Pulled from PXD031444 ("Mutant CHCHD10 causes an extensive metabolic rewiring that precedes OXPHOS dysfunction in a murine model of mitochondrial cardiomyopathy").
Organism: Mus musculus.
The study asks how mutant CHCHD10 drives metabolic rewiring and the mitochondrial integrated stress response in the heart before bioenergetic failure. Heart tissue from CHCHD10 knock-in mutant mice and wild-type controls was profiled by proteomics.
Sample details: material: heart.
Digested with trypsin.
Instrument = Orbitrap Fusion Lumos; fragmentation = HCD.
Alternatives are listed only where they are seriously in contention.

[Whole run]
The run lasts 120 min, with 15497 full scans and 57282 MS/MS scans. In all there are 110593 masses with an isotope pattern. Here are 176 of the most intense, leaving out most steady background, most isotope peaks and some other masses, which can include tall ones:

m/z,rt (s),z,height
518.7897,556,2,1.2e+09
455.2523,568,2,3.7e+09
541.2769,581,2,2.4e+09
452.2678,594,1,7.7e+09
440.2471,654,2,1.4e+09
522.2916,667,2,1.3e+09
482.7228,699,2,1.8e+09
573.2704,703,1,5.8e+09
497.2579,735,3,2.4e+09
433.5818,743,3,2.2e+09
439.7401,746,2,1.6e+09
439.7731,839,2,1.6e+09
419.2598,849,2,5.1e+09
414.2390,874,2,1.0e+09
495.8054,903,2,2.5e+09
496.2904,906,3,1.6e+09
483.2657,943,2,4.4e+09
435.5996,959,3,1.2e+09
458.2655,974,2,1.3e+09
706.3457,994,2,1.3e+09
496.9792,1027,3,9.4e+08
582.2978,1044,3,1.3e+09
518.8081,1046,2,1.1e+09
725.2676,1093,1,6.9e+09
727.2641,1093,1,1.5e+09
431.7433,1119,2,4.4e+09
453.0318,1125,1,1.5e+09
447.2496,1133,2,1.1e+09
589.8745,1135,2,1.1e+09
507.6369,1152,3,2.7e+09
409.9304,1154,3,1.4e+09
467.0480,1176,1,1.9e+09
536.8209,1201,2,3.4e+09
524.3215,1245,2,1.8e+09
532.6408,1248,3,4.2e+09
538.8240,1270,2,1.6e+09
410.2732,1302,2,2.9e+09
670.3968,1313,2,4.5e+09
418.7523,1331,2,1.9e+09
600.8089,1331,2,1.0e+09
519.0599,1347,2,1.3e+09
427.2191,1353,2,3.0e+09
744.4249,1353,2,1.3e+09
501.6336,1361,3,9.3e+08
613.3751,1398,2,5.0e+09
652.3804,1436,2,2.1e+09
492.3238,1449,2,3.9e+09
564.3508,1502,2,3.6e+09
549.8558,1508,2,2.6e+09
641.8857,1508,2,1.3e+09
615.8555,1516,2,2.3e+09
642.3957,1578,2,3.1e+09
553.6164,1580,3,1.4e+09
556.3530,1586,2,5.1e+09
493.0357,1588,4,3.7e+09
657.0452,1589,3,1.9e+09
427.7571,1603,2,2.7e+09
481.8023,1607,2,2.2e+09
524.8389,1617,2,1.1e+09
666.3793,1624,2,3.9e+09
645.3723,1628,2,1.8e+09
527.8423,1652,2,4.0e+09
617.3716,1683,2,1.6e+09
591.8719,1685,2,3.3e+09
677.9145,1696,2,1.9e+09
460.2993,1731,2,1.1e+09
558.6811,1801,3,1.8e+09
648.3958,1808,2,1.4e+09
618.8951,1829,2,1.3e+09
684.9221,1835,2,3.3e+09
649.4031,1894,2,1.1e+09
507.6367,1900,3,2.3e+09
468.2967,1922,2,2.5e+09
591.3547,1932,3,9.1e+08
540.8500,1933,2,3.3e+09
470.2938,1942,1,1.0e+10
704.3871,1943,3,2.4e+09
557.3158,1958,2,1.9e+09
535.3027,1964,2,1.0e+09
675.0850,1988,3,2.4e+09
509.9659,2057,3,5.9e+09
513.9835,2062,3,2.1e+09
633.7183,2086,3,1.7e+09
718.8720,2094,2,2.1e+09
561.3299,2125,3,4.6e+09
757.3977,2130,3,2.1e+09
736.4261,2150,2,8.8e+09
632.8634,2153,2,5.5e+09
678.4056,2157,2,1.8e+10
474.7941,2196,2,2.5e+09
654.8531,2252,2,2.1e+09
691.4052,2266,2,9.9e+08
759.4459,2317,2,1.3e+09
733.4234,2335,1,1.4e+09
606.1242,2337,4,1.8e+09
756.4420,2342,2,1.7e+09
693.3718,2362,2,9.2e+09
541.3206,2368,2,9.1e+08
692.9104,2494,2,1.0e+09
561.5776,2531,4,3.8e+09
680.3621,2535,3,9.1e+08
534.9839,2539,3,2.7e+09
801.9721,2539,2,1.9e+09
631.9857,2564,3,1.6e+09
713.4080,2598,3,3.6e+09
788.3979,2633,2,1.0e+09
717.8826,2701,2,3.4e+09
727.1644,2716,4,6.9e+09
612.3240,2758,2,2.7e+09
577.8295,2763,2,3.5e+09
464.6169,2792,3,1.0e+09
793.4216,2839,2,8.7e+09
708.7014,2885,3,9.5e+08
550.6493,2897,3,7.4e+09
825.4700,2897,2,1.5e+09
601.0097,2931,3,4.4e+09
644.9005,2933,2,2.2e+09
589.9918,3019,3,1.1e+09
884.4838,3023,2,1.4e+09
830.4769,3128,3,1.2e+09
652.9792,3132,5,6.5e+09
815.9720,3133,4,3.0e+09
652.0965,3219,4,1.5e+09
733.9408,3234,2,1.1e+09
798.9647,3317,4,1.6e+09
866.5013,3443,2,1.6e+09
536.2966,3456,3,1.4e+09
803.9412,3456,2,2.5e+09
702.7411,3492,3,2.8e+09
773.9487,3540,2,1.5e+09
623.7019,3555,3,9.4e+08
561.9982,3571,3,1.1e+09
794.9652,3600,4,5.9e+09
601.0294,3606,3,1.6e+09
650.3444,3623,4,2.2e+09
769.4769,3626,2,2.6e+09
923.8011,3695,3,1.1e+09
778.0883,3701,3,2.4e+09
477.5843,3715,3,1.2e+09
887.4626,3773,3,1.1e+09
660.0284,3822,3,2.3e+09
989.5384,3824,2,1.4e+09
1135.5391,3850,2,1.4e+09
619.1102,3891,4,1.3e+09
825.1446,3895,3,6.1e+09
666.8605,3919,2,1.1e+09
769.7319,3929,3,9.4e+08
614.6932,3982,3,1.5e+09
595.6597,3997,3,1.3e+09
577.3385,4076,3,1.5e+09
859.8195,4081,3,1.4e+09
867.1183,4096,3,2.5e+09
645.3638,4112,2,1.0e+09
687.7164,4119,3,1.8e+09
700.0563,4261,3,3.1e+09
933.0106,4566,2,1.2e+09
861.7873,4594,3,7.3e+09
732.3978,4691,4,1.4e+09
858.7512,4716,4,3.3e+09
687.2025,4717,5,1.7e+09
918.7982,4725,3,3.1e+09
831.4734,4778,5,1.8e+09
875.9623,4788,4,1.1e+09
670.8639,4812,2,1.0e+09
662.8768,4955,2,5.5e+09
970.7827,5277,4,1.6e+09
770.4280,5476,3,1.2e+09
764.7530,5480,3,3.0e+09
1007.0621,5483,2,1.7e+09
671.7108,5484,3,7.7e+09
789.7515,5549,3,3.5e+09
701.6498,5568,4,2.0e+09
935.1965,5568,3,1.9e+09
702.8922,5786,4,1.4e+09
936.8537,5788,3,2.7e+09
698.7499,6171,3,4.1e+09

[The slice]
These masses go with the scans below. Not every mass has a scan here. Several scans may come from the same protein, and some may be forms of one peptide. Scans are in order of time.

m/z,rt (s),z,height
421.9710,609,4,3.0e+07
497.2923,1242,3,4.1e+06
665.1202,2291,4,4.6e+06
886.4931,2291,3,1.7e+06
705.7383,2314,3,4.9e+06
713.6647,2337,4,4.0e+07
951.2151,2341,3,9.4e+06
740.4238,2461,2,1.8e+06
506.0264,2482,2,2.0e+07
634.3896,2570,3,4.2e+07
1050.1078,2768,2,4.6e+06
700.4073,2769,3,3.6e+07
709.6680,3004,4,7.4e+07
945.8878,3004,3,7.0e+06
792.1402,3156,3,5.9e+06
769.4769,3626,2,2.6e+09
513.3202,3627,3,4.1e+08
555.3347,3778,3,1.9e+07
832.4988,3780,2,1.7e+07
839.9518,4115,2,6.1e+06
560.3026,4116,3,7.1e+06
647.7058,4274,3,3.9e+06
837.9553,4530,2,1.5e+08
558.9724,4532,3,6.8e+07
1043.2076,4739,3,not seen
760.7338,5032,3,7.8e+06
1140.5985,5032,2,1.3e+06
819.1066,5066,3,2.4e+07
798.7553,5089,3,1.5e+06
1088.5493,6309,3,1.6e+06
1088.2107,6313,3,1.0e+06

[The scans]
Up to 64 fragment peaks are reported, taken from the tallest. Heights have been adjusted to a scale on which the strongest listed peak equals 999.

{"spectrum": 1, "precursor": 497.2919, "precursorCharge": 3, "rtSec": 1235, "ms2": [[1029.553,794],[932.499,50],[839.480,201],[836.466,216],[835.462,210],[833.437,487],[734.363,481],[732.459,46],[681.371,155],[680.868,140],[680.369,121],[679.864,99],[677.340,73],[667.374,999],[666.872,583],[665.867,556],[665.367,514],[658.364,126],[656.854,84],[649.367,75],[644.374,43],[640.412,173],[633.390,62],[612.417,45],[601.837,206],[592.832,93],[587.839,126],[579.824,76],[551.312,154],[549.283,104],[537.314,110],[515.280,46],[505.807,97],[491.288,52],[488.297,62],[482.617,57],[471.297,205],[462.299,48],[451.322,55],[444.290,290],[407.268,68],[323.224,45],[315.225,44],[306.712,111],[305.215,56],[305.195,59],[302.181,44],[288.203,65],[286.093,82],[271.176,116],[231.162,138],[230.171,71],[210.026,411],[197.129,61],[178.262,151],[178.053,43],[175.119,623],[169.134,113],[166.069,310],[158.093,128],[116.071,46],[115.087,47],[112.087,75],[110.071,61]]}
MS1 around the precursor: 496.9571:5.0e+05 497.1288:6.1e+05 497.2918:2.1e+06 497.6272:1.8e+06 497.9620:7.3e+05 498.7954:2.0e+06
Fragment ions: 112.087 [R-NH3 immonium], 158.093 [y1-NH3+], 175.119 [y1+], 231.162 [b1++], 271.176 [y2-NH3+], 288.203 [y2+], 305.215 [tag ion], 407.268 [b5++], 471.297 [b6++], 491.288 [precursor-H2O+++], 515.280 [y9++], 549.283 [y4+], 551.312 [b7++], 592.832 [b8-H2O++], 601.837 [b8++], 640.412 [b3-NH3+], 649.367 [b9-H2O++], 677.340 [y5+], 734.363 [y6+], 833.437 [y7+], 932.499 [y8+], 1029.553 [y9+]
Top candidate: [TMTpro]-RPVVGQC[Carbamidomethyl]TIR
Conf.: 0.99
Protein: Dysferlin (Dysf, Q9ESD7)

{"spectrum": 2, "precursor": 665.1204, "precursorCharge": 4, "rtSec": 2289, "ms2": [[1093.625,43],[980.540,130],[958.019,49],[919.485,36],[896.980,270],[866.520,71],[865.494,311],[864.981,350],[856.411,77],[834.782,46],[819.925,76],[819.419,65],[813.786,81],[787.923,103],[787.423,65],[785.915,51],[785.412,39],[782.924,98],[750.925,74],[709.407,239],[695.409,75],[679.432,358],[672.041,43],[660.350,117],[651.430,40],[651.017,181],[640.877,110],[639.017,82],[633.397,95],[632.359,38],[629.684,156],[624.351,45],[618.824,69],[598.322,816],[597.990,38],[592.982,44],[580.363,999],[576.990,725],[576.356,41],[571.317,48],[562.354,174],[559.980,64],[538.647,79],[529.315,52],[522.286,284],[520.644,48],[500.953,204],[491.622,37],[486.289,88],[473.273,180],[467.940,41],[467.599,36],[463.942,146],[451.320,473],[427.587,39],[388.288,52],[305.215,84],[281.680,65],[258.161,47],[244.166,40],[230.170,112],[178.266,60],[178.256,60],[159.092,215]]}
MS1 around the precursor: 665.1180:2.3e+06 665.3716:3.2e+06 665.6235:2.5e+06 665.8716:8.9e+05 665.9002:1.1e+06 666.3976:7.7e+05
Fragment ions: 159.092 [W immonium], 281.680 [y2-H2O++], 305.215 [tag ion], 427.587 [b5+++], 451.320 [y1+], 473.273 [b6+++], 522.286 [b7+++], 559.980 [b8+++], 562.354 [y2-H2O+], 576.356 [b4++], 580.363 [y2+], 598.322 [b9+++], 632.359 [b5-NH3++], 640.877 [b5++], 660.350 [b10+++], 679.432 [y3+], 709.407 [b6++], 782.924 [b7++], 896.980 [b9++], 980.540 [y5+], 1093.625 [y6+]
Top candidate: [TMTpro]-RK[TMTpro]EEEHM[Oxidation]IDWVEK[TMTpro]
Conf.: 0.99
Protein: ATP synthase peripheral stalk subunit b, mitochondrial (Atp5pb, Q9CQQ7)

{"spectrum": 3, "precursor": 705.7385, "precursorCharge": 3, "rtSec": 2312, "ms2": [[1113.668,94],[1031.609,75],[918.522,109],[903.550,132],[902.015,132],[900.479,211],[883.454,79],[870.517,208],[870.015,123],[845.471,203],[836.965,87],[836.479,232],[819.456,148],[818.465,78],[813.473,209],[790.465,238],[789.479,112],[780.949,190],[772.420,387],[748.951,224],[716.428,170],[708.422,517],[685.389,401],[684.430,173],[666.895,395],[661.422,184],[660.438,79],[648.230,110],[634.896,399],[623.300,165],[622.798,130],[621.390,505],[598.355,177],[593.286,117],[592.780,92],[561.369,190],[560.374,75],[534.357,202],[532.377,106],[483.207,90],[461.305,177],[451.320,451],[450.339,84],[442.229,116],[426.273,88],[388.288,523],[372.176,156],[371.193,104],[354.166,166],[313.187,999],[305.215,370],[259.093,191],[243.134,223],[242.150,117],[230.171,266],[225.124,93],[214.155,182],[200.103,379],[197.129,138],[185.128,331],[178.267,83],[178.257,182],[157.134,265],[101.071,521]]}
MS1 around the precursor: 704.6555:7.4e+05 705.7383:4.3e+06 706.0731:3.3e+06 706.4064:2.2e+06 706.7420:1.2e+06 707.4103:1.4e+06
Fragment ions: 101.071 [Q immonium], 157.134 [a2+], 185.128 [b2+], 305.215 [tag ion], 313.187 [b3+], 354.166 [int. LEE-H2O], 371.193 [int. QLE], 372.176 [int. LEE], 426.273 [b4+], 442.229 [y5-NH3++], 451.320 [y1+], 534.357 [y2-CH4SO+], 598.355 [y2+], 621.390 [y3-CH4SO+], 634.896 [y6-CH4SO++], 660.438 [int. VK[TMTpro]Q], 661.422 [int. EVK[TMTpro]], 666.895 [y6++], 684.430 [y7-CH4SO++], 685.389 [y3+], 708.422 [y4-CH4SO+], 716.428 [y7++], 748.951 [y8-CH4SO++], 772.420 [y4+], 780.949 [y8++], 789.479 [int. EVK[TMTpro]Q], 790.465 [int. EEVK[TMTpro]], 813.473 [y9-CH4SO++], 836.479 [y5-CH4SO+], 836.965 [y9-NH3++], 845.471 [y9++], 870.015 [y10-CH4SO++], 870.517 [y10-CH4SO++ isotope], 883.454 [y5-NH3+], 900.479 [y5+], 902.015 [y10++]
Top candidate: IAQLEEVK[TMTpro]QSSM[Oxidation]K[TMTpro]
Conf.: 0.99
Protein: ATP synthase peripheral stalk subunit b, mitochondrial (Atp5pb, Q9CQQ7)

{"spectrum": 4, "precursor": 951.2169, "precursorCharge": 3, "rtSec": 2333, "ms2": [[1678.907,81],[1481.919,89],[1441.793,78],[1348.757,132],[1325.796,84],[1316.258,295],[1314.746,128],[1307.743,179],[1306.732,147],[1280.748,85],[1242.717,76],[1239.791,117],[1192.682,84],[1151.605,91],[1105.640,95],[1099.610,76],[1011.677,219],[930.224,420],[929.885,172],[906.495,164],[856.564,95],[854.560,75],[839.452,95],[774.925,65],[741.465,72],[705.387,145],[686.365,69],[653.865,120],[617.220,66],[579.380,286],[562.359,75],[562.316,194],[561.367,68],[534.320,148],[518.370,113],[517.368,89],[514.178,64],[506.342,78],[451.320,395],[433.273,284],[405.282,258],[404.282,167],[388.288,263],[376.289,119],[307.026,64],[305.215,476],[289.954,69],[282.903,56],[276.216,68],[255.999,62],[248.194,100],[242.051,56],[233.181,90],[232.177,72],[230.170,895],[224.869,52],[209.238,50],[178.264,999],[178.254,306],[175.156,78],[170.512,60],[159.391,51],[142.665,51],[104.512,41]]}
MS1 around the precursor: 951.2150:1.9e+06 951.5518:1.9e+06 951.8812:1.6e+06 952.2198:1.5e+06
Fragment ions: 305.215 [tag ion], 405.282 [a1+], 433.273 [b1+], 451.320 [y1+], 506.342 [y3++], 534.320 [a2+], 561.367 [y2-H2O+], 562.316 [b2+], 579.380 [y2+], 741.465 [y7++], 929.885 [precursor-CH4SO+++], 930.224 [precursor-CH4SO+++ isotope], 1011.677 [y3+], 1239.791 [y5+], 1306.732 [b6-CH4SO+], 1307.743 [b6-CH4SO+ isotope], 1481.919 [y7+]
Top candidate: [TMTpro]-QEM[Oxidation]NK[TMTpro]DLEEVK[TMTpro]QK[TMTpro]
Conf.: 0.99
Protein: Apolipoprotein A-I (Apoa1, Q00623)

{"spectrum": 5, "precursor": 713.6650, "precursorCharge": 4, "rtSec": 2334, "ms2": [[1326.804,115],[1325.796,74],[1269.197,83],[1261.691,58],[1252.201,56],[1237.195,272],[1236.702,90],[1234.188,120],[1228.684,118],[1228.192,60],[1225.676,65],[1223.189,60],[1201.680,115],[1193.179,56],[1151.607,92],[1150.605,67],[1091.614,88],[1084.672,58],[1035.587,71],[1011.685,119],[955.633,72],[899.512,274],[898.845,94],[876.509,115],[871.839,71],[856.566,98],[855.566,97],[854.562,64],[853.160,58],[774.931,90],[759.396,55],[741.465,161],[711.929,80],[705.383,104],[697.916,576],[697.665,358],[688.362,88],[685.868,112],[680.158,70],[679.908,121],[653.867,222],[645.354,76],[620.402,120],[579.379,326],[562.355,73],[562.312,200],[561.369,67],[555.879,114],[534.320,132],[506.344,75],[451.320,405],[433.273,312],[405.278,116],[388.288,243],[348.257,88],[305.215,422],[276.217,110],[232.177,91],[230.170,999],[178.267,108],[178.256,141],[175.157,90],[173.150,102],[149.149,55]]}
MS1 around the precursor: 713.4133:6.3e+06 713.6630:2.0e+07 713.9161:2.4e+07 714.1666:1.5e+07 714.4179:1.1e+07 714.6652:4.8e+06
The same neutral mass as scan 4, in a different charge state and at about the same time. The peaks in common include that scan's b1+, b2+, y1+, y2+, y3+, y3++ and y7++.
Fragment ions: 305.215 [tag ion], 405.278 [a1+], 433.273 [b1+], 451.320 [y1+], 506.344 [y3++], 534.320 [a2+], 555.879 [y4++], 561.369 [y2-H2O+], 562.312 [b2+], 562.355 [y2-NH3+], 579.379 [y2+], 620.402 [y5++], 645.354 [b3-CH4SO+], 685.868 [b6++], 697.665 [precursor-CH4SO++++], 697.916 [precursor-CH4SO++++ isotope], 741.465 [y7++], 759.396 [b4-CH4SO+], 1011.685 [y3+], 1201.680 [y12-NH3++]
Top candidate: [TMTpro]-QEM[Oxidation]NK[TMTpro]DLEEVK[TMTpro]QK[TMTpro]
Conf.: 0.99
Protein: Apolipoprotein A-I (Apoa1, Q00623)

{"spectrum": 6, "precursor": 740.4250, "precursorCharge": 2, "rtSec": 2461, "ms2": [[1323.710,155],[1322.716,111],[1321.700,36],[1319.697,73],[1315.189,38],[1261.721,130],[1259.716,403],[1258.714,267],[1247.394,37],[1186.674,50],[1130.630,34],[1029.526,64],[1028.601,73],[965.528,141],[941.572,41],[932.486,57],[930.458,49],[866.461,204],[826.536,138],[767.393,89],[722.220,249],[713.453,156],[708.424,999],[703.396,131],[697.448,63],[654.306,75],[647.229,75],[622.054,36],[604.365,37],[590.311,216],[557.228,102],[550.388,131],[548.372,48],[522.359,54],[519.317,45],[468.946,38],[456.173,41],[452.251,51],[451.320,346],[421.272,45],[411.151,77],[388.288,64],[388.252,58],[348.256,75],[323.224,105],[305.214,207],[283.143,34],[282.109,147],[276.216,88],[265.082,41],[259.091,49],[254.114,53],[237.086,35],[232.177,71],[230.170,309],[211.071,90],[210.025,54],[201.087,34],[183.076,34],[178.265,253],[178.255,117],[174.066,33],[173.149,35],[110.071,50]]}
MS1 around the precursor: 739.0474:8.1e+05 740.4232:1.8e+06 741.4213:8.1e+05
Fragment ions: 305.214 [tag ion], 451.320 [y1+], 452.251 [b1+], 550.388 [y2+], 590.311 [b3-CH4SO+], 654.306 [b3+], 703.396 [b4-CH4SO+], 708.424 [precursor-CH4SO++], 713.453 [y3+], 767.393 [b4+], 826.536 [y4+], 866.461 [b5-CH4SO+], 930.458 [b5+], 941.572 [y5+], 965.528 [b6-CH4SO+], 1028.601 [y6+], 1029.526 [b6+]
Top candidate: [TMTpro]-M[Oxidation]SDIYVK[TMTpro]
Conf.: 0.99
Protein: Dysferlin (Dysf, Q9ESD7) (or a close relative)

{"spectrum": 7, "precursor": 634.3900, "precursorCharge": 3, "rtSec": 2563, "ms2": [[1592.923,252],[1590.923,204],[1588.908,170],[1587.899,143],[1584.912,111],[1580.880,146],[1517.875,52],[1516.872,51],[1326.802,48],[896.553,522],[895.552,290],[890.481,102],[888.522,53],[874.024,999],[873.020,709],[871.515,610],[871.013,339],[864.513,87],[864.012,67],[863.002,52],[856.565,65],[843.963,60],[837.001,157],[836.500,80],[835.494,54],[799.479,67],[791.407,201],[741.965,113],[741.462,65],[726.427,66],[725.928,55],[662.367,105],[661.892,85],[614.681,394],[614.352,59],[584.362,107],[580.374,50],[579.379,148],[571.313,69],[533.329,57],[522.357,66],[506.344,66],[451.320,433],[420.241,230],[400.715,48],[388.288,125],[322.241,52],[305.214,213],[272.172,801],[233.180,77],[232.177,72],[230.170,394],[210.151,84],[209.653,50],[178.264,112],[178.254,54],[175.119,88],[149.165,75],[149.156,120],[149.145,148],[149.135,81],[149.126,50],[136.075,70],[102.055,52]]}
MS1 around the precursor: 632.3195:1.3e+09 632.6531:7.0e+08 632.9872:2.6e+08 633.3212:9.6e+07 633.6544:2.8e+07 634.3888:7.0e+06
Relative to scan 4, the neutral mass is about 950.48 Da lighter. Recurring here: scan 4's y1+, y2+, y3++ and y7++.
Fragment ions: 102.055 [E immonium], 305.214 [tag ion], 420.241 [b1+], 451.320 [y1+], 506.344 [y3++], 533.329 [b2+], 579.379 [y2+], 661.892 [b6++], 662.367 [b3+], 725.928 [b7++], 726.427 [b7++ isotope], 741.462 [y7++], 741.965 [y7++ isotope], 791.407 [b4+], 890.481 [b5+]
Top candidate: [TMTpro]-DLEEVK[TMTpro]QK[TMTpro]
Conf.: 0.90
Protein: Apolipoprotein A-I (Apoa1, Q00623)

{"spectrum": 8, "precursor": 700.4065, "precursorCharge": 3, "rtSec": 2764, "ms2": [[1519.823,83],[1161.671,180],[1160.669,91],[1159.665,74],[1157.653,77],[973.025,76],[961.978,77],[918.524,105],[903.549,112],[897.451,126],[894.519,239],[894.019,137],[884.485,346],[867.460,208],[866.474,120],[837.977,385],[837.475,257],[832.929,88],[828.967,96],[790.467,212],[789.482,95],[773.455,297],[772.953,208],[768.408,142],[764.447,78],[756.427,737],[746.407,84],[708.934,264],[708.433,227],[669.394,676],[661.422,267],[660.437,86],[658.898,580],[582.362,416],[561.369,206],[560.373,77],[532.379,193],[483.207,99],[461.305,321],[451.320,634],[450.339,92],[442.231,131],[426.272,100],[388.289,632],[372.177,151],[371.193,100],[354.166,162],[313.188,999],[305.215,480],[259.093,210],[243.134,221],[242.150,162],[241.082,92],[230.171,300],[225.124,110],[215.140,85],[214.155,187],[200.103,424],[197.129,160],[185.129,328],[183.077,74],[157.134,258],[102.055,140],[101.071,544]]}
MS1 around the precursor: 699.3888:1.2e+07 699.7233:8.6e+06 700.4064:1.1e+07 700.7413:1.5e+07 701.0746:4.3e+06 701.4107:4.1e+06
Compared with scan 3, the neutral mass is about 16.00 Da lighter. The peaks in common include scan 3's b2+, b3+, b4+ and y1+. Moved by the same mass, divided by the ion's charge: that scan's y2+ to 582.362, y3+ to 669.394, y4+ to 756.427, y5+ to 884.485, y6++ to 658.898.
Fragment ions: 101.071 [Q immonium], 102.055 [E immonium], 157.134 [a2+], 185.129 [b2+], 200.103 [int. AQ], 214.155 [int. QL-CO], 215.140 [int. LE-CO], 225.124 [int. LE-H2O], 241.082 [int. EE-H2O], 242.150 [int. QL], 243.134 [int. LE], 259.093 [int. EE], 305.215 [tag ion], 313.188 [b3+], 354.166 [int. LEE-H2O], 371.193 [int. QLE], 372.177 [int. LEE], 426.272 [b4+], 442.231 [int. AQLE], 451.320 [y1+], 532.379 [int. VK[TMTpro]], 561.369 [int. K[TMTpro]Q], 582.362 [y2+], 658.898 [y6++], 660.437 [int. VK[TMTpro]Q], 661.422 [int. EVK[TMTpro]], 669.394 [y3+], 708.433 [y7++], 708.934 [y7++ isotope], 756.427 [y4+], 764.447 [y8-NH3++], 772.953 [y8++], 773.455 [y8++ isotope], 789.482 [int. EVK[TMTpro]Q], 790.467 [int. EEVK[TMTpro]], 828.967 [y9-NH3++], 837.475 [y9++], 837.977 [y9++ isotope], 866.474 [y5-H2O+], 867.460 [y5-NH3+], 884.485 [y5+], 894.019 [y10++], 894.519 [y10++ isotope]
Top candidate: IAQLEEVK[TMTpro]QSSMK[TMTpro]
Conf.: 0.99
Protein: ATP synthase peripheral stalk subunit b, mitochondrial (Atp5pb, Q9CQQ7)

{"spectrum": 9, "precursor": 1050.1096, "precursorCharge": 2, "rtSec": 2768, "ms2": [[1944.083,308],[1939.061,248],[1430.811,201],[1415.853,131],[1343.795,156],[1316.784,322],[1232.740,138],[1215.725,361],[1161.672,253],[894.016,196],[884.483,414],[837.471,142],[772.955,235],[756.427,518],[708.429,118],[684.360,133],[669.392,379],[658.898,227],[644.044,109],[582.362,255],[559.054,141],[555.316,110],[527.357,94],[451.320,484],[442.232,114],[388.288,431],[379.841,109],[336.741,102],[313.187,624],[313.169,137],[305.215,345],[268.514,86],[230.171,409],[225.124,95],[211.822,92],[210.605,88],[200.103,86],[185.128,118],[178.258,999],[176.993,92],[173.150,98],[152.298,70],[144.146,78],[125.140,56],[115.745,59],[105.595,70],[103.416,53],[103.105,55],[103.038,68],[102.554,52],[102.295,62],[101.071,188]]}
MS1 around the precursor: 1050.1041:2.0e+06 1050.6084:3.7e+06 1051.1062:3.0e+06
The same neutral mass as scan 8, at another charge and at about the same time. Recurring here: that scan's y3+, y4+, y5+, y6++, y7++, y8++, y9++ and y10++.
Fragment ions: 101.071 [Q immonium], 185.128 [b2+], 200.103 [int. AQ], 305.215 [tag ion], 313.187 [b3+], 442.232 [int. AQLE], 451.320 [y1+], 555.316 [b5+], 582.362 [y2+], 658.898 [y6++], 669.392 [y3+], 684.360 [b6+], 708.429 [y7++], 756.427 [y4+], 772.955 [y8++], 837.471 [y9++], 884.483 [y5+], 894.016 [y10++], 1215.725 [b8+], 1316.784 [y6+], 1343.795 [b9+], 1415.853 [y7+], 1430.811 [b10+]
Top candidate: IAQLEEVK[TMTpro]QSSMK[TMTpro]
Conf.: 0.99
Protein: ATP synthase peripheral stalk subunit b, mitochondrial (Atp5pb, Q9CQQ7)

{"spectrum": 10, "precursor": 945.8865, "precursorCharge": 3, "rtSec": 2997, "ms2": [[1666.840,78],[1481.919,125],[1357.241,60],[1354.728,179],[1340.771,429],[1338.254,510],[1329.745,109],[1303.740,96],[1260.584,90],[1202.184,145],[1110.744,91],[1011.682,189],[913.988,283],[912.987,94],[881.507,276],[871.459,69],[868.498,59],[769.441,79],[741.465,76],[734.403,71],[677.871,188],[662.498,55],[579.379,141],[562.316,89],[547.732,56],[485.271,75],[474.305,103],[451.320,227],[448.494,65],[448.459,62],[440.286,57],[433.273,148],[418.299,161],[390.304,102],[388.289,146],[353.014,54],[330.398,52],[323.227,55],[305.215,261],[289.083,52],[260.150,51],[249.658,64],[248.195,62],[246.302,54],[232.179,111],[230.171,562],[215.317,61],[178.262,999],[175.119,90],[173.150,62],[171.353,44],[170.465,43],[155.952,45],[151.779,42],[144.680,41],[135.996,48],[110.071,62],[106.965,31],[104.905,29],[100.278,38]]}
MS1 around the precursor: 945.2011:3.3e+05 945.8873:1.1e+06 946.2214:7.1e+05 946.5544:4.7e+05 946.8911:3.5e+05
Compared with scan 4, this peptide measures about 15.99 Da lighter. Shared peaks include that scan's b1+, b2+, y1+, y2+, y3+, y7+ and y7++.
Fragment ions: 305.215 [tag ion], 433.273 [b1+], 451.320 [y1+], 562.316 [b2+], 579.379 [y2+], 677.871 [b6++], 734.403 [b7++], 741.465 [y7++], 912.987 [b10++], 1011.682 [y3+], 1110.744 [y4+], 1202.184 [y12++], 1354.728 [b6+], 1481.919 [y7+]
Top candidate: [TMTpro]-QEMNK[TMTpro]DLEEVK[TMTpro]QK[TMTpro]
Conf.: 0.99
Protein: Apolipoprotein A-I (Apoa1, Q00623)

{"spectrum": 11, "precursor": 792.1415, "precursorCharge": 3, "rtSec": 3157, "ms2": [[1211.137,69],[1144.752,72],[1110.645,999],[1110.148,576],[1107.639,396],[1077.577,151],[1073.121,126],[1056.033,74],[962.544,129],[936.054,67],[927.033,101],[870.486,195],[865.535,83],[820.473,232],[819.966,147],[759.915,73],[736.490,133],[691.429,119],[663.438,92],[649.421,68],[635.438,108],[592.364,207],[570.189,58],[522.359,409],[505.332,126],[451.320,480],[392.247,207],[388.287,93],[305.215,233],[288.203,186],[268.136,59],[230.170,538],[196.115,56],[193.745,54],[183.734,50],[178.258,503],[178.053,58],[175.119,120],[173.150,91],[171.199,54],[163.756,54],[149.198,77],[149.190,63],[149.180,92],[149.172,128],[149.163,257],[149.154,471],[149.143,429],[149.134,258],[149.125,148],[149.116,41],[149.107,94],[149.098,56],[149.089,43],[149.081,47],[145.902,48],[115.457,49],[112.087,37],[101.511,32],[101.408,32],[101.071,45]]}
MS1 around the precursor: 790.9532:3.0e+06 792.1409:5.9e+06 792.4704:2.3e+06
Fragment ions: 101.071 [Q immonium], 305.215 [tag ion], 392.247 [b1+], 451.320 [y1+], 505.332 [b2+], 522.359 [y2+], 592.364 [b3+], 635.438 [y3+], 649.421 [y6++], 663.438 [a4+], 691.429 [b4+], 736.490 [y4+], 819.966 [b9++], 820.473 [b5+], 865.535 [y5+], 870.486 [b10++], 927.033 [b11++], 962.544 [b12++], 1077.577 [b7+]
Top candidate: [TMTpro]-SISVQ[Deamidated]QEK[TMTpro]ETIAK[TMTpro]
Conf.: 0.95
Protein: ATP synthase peripheral stalk subunit b, mitochondrial (Atp5pb, Q9CQQ7)

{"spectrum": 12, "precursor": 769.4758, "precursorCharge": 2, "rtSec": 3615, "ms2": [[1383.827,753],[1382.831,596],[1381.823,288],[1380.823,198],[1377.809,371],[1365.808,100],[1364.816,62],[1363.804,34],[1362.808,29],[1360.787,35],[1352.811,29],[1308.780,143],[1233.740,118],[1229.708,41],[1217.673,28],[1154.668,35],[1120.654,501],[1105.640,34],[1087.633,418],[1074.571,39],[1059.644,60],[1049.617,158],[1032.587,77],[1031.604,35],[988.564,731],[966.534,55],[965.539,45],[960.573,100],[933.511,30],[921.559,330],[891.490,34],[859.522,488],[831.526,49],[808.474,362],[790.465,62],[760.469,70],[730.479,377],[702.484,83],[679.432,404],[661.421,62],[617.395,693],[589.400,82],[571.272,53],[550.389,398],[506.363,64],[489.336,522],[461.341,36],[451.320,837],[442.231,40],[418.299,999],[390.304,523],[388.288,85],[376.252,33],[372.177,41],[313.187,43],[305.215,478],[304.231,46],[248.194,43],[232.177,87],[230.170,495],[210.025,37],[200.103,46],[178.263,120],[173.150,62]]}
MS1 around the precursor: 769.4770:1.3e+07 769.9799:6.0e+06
Fragment ions: 200.103 [int. AQ], 305.215 [tag ion], 313.187 [int. AQL], 372.177 [int. LEE], 390.304 [a1+], 418.299 [b1+], 442.231 [int. AQLE], 451.320 [y1+], 461.341 [a2+], 489.336 [b2+], 550.389 [y2+], 589.400 [a3+], 617.395 [b3+], 661.421 [y3-H2O+], 679.432 [y3+], 702.484 [a4+], 730.479 [b4+], 760.469 [precursor-H2O++], 790.465 [y4-H2O+], 808.474 [y4+], 831.526 [a5+], 859.522 [b5+], 921.559 [y5+], 960.573 [a6+], 988.564 [b6+], 1031.604 [y6-H2O+], 1032.587 [y6-NH3+], 1049.617 [y6+], 1059.644 [a7+], 1087.633 [b7+], 1120.654 [y7+]
Top candidate: [TMTpro]-IAQLEEVK[TMTpro]
Conf.: 0.99
Protein: ATP synthase peripheral stalk subunit b, mitochondrial (Atp5pb, Q9CQQ7)

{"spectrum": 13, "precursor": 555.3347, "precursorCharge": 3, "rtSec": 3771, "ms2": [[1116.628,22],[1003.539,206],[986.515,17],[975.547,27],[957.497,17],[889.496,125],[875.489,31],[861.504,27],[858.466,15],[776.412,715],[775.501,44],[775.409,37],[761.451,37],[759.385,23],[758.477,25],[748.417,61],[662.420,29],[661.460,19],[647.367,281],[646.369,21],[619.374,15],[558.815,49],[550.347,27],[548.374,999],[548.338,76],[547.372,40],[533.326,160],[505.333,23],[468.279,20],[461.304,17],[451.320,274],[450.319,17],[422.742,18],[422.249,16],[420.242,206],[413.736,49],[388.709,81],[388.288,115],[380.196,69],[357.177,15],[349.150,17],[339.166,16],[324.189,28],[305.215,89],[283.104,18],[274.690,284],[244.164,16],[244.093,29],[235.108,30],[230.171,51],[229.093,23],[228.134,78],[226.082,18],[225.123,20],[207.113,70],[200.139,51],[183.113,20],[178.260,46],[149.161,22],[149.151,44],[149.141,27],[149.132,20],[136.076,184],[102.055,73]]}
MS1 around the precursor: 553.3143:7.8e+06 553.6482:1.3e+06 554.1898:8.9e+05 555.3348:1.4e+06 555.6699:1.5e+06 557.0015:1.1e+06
Fragment ions: 102.055 [E immonium], 200.139 [int. IN-CO], 226.082 [int. NE-H2O], 228.134 [int. IN], 244.093 [int. NE], 274.690 [y2++], 305.215 [tag ion], 339.166 [int. INE-H2O], 357.177 [int. INE], 420.242 [b1+], 451.320 [y1+], 505.333 [a2+], 533.326 [b2+], 548.374 [y2+], 619.374 [a3+], 647.367 [b3+], 661.460 [y3+], 748.417 [a4+], 758.477 [y4-NH3+], 759.385 [b4-NH3+], 775.501 [y4+], 776.412 [b4+], 861.504 [a5+], 889.496 [b5+], 975.547 [a6+], 986.515 [b6-NH3+], 1003.539 [b6+], 1116.628 [b7+]
Top candidate: [TMTpro]-DINELNLPK[TMTpro]
Conf.: 0.99
Protein: NEDD8-conjugating enzyme Ubc12 (Ube2m, P61082)

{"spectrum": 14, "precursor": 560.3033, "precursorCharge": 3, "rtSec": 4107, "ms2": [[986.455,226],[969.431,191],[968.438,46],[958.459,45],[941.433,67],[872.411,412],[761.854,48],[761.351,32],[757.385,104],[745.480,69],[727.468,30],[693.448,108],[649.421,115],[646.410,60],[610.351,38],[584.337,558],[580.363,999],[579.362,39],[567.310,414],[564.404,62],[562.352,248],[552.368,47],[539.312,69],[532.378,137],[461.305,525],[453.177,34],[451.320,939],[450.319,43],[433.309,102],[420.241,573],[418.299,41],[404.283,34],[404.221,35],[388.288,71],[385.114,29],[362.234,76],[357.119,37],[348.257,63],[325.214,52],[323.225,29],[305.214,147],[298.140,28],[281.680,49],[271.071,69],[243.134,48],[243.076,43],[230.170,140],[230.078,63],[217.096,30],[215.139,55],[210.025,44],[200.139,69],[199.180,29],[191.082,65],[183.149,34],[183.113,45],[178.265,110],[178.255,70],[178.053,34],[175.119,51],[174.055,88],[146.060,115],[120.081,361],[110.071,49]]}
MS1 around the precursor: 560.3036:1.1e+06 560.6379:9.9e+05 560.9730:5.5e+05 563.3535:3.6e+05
Fragment ions: 120.081 [F immonium], 215.139 [int. LE-CO], 230.078 [int. DN], 243.134 [int. LE], 281.680 [y2-H2O++], 305.214 [tag ion], 420.241 [b1+], 433.309 [y1-H2O+], 451.320 [y1+], 453.177 [int. FW[Trp->Kynurenin]D], 539.312 [a2+], 562.352 [y2-H2O+], 567.310 [b2+], 580.363 [y2+], 693.448 [y3+], 757.385 [b3+], 872.411 [b4+], 958.459 [a5+], 968.438 [b5-H2O+], 969.431 [b5-NH3+], 986.455 [b5+]
Top candidate: [TMTpro]-DFW[Trp->Kynurenin]DNLEK[TMTpro]
Conf.: 0.90
Protein: Apolipoprotein A-I (Apoa1, Q00623)

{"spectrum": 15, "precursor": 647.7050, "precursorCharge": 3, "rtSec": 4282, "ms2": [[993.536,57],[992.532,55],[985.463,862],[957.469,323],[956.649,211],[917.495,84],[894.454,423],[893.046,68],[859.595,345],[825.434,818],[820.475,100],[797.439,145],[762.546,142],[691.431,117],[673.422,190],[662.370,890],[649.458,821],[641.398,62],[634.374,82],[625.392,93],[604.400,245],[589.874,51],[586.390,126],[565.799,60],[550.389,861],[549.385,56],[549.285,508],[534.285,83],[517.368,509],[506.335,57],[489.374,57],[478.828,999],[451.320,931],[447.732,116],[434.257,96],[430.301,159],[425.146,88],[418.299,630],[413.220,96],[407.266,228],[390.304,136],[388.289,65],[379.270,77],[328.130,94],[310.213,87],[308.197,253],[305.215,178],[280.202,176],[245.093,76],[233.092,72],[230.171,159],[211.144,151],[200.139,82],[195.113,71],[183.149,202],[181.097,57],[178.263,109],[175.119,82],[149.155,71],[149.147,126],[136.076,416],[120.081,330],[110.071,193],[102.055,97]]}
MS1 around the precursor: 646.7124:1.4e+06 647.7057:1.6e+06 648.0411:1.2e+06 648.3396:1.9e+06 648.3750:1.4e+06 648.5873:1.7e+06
Fragment ions: 102.055 [E immonium], 136.076 [Y immonium], 183.149 [int. PI-CO], 195.113 [int. PP], 211.144 [int. PI], 305.215 [tag ion], 308.197 [int. PPI], 310.213 [int. PIV], 407.266 [int. PPIV], 430.301 [y5++], 434.257 [b1+], 451.320 [y1+], 478.828 [y6++], 506.335 [int. PPIVV], 549.285 [b2+], 550.389 [y2+], 634.374 [a3+], 649.458 [y3+], 662.370 [b3+], 762.546 [y4+], 797.439 [a4+], 825.434 [b4+], 859.595 [y5+], 956.649 [y6+], 957.469 [a5+], 985.463 [b5+]
Top candidate: [TMTpro]-EDLYC[Carbamidomethyl]PPIVVK[TMTpro]
Conf.: 0.99
Protein: Dysferlin (Dysf, Q9ESD7)

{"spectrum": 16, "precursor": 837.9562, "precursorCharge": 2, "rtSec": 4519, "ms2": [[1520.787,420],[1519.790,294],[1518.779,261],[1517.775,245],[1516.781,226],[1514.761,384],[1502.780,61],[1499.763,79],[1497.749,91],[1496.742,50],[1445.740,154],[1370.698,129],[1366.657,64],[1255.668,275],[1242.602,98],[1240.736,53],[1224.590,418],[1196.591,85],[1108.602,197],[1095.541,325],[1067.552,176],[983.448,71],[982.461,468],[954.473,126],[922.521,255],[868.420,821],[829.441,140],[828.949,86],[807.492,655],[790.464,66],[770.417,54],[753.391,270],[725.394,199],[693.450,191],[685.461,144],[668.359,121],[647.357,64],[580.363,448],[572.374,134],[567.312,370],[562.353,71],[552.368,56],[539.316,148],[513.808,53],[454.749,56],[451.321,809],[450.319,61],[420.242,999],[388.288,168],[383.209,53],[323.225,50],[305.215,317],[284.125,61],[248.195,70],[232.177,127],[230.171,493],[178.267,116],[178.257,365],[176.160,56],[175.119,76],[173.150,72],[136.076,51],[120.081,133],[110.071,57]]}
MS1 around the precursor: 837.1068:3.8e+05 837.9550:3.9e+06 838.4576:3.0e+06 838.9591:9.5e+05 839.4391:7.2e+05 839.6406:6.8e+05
Against scan 14, this peptide measures about 3.99 Da lighter. Shared peaks include that scan's b1+, b2+, y1+, y2+ and y3+. Shifted by that mass: that scan's b3+ to 753.391, b4+ to 868.420, b5+ to 982.461.
Fragment ions: 120.081 [F immonium], 305.215 [tag ion], 420.242 [b1+], 451.321 [y1+], 539.316 [a2+], 562.353 [y2-H2O+], 567.312 [b2+], 580.363 [y2+], 693.450 [y3+], 725.394 [a3+], 753.391 [b3+], 790.464 [y4-NH3+], 807.492 [y4+], 828.949 [precursor-H2O++], 829.441 [precursor-NH3++], 868.420 [b4+], 922.521 [y5+], 954.473 [a5+], 982.461 [b5+], 1067.552 [a6+], 1095.541 [b6+], 1108.602 [y6+], 1196.591 [a7+], 1224.590 [b7+], 1255.668 [y7+]
Top candidate: [TMTpro]-DFWDNLEK[TMTpro]
Conf.: 0.99
Protein: Apolipoprotein A-I (Apoa1, Q00623)

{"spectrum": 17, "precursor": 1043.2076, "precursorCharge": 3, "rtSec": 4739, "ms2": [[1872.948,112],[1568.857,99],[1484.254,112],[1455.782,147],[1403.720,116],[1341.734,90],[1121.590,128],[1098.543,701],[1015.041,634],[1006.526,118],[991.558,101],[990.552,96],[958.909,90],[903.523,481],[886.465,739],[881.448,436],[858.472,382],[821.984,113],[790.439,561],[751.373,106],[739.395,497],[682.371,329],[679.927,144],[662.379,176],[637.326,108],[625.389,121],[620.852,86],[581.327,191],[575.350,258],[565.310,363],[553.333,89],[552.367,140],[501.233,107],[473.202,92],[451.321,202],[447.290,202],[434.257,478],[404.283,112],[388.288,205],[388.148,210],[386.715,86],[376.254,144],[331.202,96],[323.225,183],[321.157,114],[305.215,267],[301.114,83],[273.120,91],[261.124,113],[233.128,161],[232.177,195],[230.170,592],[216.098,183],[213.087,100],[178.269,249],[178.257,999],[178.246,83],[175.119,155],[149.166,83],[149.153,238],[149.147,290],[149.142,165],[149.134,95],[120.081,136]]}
Fragment ions: 120.081 [F immonium], 175.119 [y1+], 273.120 [int. NTG], 305.215 [tag ion], 321.157 [y2-NH3+], 434.257 [b1+], 473.202 [int. PDPY], 553.333 [a2+], 565.310 [y5+], 581.327 [b2+], 620.852 [y9++], 662.379 [y10-H2O++], 682.371 [b3+], 739.395 [b4+], 751.373 [y7+], 858.472 [a5+], 886.465 [b5+], 1006.526 [y16-NH3++], 1015.041 [y16++], 1098.543 [b7+], 1341.734 [y10+], 1455.782 [y11+], 1568.857 [y12+]
Top candidate: [TMTpro]-EFTGFPDPYAELNTGK[TMTpro]GEGVAYR with an M+1 precursor
Conf.: 0.99
Protein: Dysferlin (Dysf, Q9ESD7)

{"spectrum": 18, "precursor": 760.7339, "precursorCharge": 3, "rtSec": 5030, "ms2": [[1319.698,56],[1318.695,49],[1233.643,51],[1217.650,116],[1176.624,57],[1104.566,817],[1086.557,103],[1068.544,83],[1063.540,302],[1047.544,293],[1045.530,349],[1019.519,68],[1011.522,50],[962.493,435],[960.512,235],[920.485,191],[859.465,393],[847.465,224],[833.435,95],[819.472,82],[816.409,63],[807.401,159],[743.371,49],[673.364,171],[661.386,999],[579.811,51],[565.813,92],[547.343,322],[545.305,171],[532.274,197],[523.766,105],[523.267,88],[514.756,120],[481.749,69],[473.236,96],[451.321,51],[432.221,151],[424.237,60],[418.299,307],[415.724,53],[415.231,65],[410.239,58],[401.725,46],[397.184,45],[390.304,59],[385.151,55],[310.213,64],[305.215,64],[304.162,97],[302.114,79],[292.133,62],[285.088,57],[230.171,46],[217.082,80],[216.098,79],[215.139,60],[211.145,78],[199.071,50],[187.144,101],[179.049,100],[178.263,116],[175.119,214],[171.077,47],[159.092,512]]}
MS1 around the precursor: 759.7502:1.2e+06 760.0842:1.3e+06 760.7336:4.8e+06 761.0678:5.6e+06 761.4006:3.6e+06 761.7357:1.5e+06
Fragment ions: 159.092 [W immonium], 175.119 [y1+], 187.144 [int. TL-CO], 199.071 [int. DT-H2O], 215.139 [int. TL], 216.098 [int. SQ], 217.082 [int. DT], 302.114 [int. WD], 304.162 [y2+], 305.215 [tag ion], 390.304 [a1+], 418.299 [b1+], 432.221 [y3+], 545.305 [y4+], 547.343 [b2+], 661.386 [b3+], 673.364 [y5+], 743.371 [y6-NH3+], 819.472 [a4+], 847.465 [b4+], 859.465 [y7+], 960.512 [y8+], 962.493 [b5+], 1045.530 [b6-H2O+], 1047.544 [y9+], 1063.540 [b6+], 1086.557 [y10-H2O+], 1104.566 [y10+], 1176.624 [b7+], 1217.650 [y11+], 1233.643 [b8+], 1318.695 [y12+], 1319.698 [y12+ isotope]
Top candidate: [TMTpro]-LENWDTLGSTVSQLQER
Conf.: 0.99
Protein: Apolipoprotein A-I (Apoa1, Q00623)

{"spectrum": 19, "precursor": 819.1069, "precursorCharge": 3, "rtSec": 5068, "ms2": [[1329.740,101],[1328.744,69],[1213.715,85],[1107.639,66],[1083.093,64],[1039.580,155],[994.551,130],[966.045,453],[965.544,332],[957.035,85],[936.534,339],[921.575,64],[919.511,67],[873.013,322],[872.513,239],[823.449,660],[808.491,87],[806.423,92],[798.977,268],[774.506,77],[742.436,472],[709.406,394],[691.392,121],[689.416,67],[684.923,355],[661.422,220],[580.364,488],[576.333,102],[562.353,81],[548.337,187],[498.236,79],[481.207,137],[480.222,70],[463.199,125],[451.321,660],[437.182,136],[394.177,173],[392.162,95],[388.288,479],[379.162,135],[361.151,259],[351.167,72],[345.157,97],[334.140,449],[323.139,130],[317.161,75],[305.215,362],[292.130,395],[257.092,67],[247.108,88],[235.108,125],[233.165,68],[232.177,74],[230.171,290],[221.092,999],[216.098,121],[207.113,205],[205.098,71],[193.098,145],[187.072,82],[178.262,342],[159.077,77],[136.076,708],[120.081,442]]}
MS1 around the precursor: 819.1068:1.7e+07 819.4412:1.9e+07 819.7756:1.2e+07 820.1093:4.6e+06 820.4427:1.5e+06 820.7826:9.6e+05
Fragment ions: 120.081 [F immonium], 136.076 [Y immonium], 159.077 [int. AS], 187.072 [int. GE], 193.098 [a2+], 205.098 [int. FG], 207.113 [int. SF-CO], 216.098 [int. GAS], 221.092 [b2+], 235.108 [int. SF], 292.130 [b3+], 305.215 [tag ion], 334.140 [int. FGE], 351.167 [a4+], 361.151 [b4-H2O+], 379.162 [b4+], 451.321 [y1+], 481.207 [int. FGEF], 548.337 [int. DK[TMTpro]], 562.353 [y2-H2O+], 580.364 [y2+], 661.422 [int. IDK[TMTpro]], 684.923 [y6++], 691.392 [y3-H2O+], 709.406 [y3+], 742.436 [y7++], 774.506 [int. IDK[TMTpro]L], 798.977 [y8++], 806.423 [y4-NH3+], 808.491 [int. FIDK[TMTpro]], 823.449 [y4+], 872.513 [y9++], 873.013 [y9++ isotope], 919.511 [y5-NH3+], 936.534 [y5+], 957.035 [y11-NH3++], 965.544 [y11++], 966.045 [y11++ isotope]
Top candidate: YGASFGEFIDK[TMTpro]LNEEK[TMTpro]
Conf.: 0.99
Protein: ATP synthase peripheral stalk subunit b, mitochondrial (Atp5pb, Q9CQQ7)

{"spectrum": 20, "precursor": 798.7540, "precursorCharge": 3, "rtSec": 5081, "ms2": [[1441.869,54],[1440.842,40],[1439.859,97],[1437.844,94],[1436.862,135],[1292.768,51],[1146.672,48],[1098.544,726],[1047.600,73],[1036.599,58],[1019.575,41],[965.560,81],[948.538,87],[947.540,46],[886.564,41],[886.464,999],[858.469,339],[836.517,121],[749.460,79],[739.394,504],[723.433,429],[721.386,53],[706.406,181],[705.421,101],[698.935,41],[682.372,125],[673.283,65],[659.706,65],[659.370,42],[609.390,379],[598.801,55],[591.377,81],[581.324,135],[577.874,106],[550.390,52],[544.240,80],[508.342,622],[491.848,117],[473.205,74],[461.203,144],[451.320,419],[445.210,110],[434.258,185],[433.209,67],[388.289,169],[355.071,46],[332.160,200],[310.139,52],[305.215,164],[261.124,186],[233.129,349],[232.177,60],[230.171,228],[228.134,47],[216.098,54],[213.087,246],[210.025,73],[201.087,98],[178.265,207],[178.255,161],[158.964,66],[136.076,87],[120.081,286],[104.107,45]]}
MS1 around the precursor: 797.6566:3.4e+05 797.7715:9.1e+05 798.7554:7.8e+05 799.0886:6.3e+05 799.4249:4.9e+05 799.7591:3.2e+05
Fragment ions: 120.081 [F immonium], 136.076 [Y immonium], 201.087 [int. AE], 213.087 [int. PD], 216.098 [int. NT], 228.134 [int. LN], 233.129 [int. PY-CO], 261.124 [int. PY], 305.215 [tag ion], 310.139 [int. PDP], 332.160 [int. PYA], 434.258 [b1+], 451.320 [y1+], 461.203 [int. PYAE], 473.205 [int. PDPY], 508.342 [y2+], 544.240 [int. PDPYA], 581.324 [b2+], 591.377 [y3-H2O+], 609.390 [y3+], 673.283 [int. PDPYAE], 682.372 [b3+], 705.421 [y4-H2O+], 706.406 [y4-NH3+], 721.386 [b4-H2O+], 723.433 [y4+], 739.394 [b4+], 836.517 [y5+], 858.469 [a5+], 886.464 [b5+], 947.540 [y6-H2O+], 948.538 [y6-NH3+], 965.560 [y6+], 1019.575 [y7-NH3+], 1036.599 [y7+], 1098.544 [b7+]
Top candidate: [TMTpro]-EFTGFPDPYAELNTGK[TMTpro]
Conf.: 0.99
Protein: Dysferlin (Dysf, Q9ESD7)

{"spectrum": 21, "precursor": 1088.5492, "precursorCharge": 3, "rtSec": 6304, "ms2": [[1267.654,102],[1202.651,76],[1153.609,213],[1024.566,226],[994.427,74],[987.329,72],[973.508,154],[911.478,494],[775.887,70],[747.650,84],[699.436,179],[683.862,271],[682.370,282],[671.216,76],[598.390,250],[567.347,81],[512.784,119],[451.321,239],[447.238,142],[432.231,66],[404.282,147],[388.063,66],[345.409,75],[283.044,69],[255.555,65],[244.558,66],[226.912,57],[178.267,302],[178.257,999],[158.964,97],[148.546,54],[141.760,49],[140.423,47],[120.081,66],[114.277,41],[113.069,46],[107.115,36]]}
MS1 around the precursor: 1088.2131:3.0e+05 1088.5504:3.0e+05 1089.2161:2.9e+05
Fragment ions: 120.081 [F immonium], 404.282 [b1+], 451.321 [y1+], 567.347 [b2+], 598.390 [y2+], 682.370 [b3+], 699.436 [y3+], 911.478 [b5+], 973.508 [y5+], 1024.566 [b6+], 1153.609 [b7+], 1267.654 [b8+]
Top candidate: [TMTpro]-VYDTQLENVEAFGGLSDFC[Carbamidomethyl]NTFK[TMTpro] with an M+1 precursor
Conf.: 0.99
Protein: Dysferlin (Dysf, Q9ESD7)

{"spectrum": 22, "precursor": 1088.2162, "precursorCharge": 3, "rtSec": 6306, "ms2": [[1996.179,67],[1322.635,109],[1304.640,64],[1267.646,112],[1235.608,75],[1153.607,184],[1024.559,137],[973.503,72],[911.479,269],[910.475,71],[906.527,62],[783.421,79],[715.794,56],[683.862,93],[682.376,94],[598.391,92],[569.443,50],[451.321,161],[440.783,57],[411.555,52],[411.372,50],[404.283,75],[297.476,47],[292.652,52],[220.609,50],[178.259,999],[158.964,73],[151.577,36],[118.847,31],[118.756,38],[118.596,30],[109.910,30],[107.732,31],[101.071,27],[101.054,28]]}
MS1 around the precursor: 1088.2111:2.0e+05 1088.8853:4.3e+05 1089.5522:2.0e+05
Fragment ions: 101.071 [Q immonium], 404.283 [b1+], 451.321 [y1+], 598.391 [y2+], 682.376 [b3+], 783.421 [b4+], 911.479 [b5+], 973.503 [y5+], 1024.559 [b6+], 1153.607 [b7+], 1235.608 [y7+], 1267.646 [b8+], 1304.640 [y8-H2O+], 1322.635 [y8+]
Top candidate: [TMTpro]-VYDTQLENVEAFGGLSDFC[Carbamidomethyl]NTFK[TMTpro]
Conf.: 0.99
Protein: Dysferlin (Dysf, Q9ESD7)

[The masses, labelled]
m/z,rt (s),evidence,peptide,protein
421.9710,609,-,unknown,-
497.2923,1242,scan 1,[TMTpro]-RPVVGQC[Carbamidomethyl]TIR,Dysf
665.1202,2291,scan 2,[TMTpro]-RK[TMTpro]EEEHM[Oxidation]IDWVEK[TMTpro],Atp5pb
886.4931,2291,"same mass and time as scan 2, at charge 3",[TMTpro]-RK[TMTpro]EEEHM[Oxidation]IDWVEK[TMTpro],Atp5pb
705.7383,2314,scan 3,IAQLEEVK[TMTpro]QSSM[Oxidation]K[TMTpro],Atp5pb
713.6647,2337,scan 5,[TMTpro]-QEM[Oxidation]NK[TMTpro]DLEEVK[TMTpro]QK[TMTpro],Apoa1
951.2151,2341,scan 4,[TMTpro]-QEM[Oxidation]NK[TMTpro]DLEEVK[TMTpro]QK[TMTpro],Apoa1
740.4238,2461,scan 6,[TMTpro]-M[Oxidation]SDIYVK[TMTpro],Dysf (or a close relative)
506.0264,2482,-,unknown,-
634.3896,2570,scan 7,[TMTpro]-DLEEVK[TMTpro]QK[TMTpro],Apoa1
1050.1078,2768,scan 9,IAQLEEVK[TMTpro]QSSMK[TMTpro],Atp5pb
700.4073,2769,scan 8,IAQLEEVK[TMTpro]QSSMK[TMTpro],Atp5pb
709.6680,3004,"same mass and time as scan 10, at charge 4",[TMTpro]-QEMNK[TMTpro]DLEEVK[TMTpro]QK[TMTpro],Apoa1
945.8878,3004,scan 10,[TMTpro]-QEMNK[TMTpro]DLEEVK[TMTpro]QK[TMTpro],Apoa1
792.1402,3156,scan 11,[TMTpro]-SISVQ[Deamidated]QEK[TMTpro]ETIAK[TMTpro],Atp5pb
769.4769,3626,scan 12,[TMTpro]-IAQLEEVK[TMTpro],Atp5pb
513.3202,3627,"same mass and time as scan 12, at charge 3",[TMTpro]-IAQLEEVK[TMTpro],Atp5pb
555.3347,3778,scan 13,[TMTpro]-DINELNLPK[TMTpro],Ube2m
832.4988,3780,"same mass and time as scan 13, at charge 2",[TMTpro]-DINELNLPK[TMTpro],Ube2m
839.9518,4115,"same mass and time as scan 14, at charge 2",[TMTpro]-DFW[Trp->Kynurenin]DNLEK[TMTpro],Apoa1
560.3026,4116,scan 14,[TMTpro]-DFW[Trp->Kynurenin]DNLEK[TMTpro],Apoa1
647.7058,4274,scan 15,[TMTpro]-EDLYC[Carbamidomethyl]PPIVVK[TMTpro],Dysf
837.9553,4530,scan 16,[TMTpro]-DFWDNLEK[TMTpro],Apoa1
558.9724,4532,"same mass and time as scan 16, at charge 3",[TMTpro]-DFWDNLEK[TMTpro],Apoa1
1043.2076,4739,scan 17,[TMTpro]-EFTGFPDPYAELNTGK[TMTpro]GEGVAYR with an M+1 precursor,Dysf
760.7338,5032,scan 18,[TMTpro]-LENWDTLGSTVSQLQER,Apoa1
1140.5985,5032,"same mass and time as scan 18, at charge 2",[TMTpro]-LENWDTLGSTVSQLQER,Apoa1
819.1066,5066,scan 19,YGASFGEFIDK[TMTpro]LNEEK[TMTpro],Atp5pb
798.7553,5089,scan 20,[TMTpro]-EFTGFPDPYAELNTGK[TMTpro],Dysf
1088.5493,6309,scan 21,[TMTpro]-VYDTQLENVEAFGGLSDFC[Carbamidomethyl]NTFK[TMTpro] with an M+1 precursor,Dysf
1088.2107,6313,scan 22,[TMTpro]-VYDTQLENVEAFGGLSDFC[Carbamidomethyl]NTFK[TMTpro],Dysf

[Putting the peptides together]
- Scans 1, 6, 15, 17, 20, 21 and 22: 6 peptides of Dysferlin (Dysf, Q9ESD7). These scans cover residues 533-555, 1404-1414, 1424-1433, 1514-1536 and 1845-1851 of its 2090 residues. 1 of the peptides could also come from a close relative.
- Scans 2, 3, 8, 9, 11, 12 and 19: 5 peptides of ATP synthase peripheral stalk subunit b, mitochondrial (Atp5pb, Q9CQQ7). These scans cover residues 116-144, 209-221 and 226-238 of its 256 residues.
- Scans 4, 5, 7, 10, 14, 16 and 18: 4 peptides of Apolipoprotein A-I (Apoa1, Q00623). These scans cover residues 70-86, 93-100 and 107-119 of its 264 residues.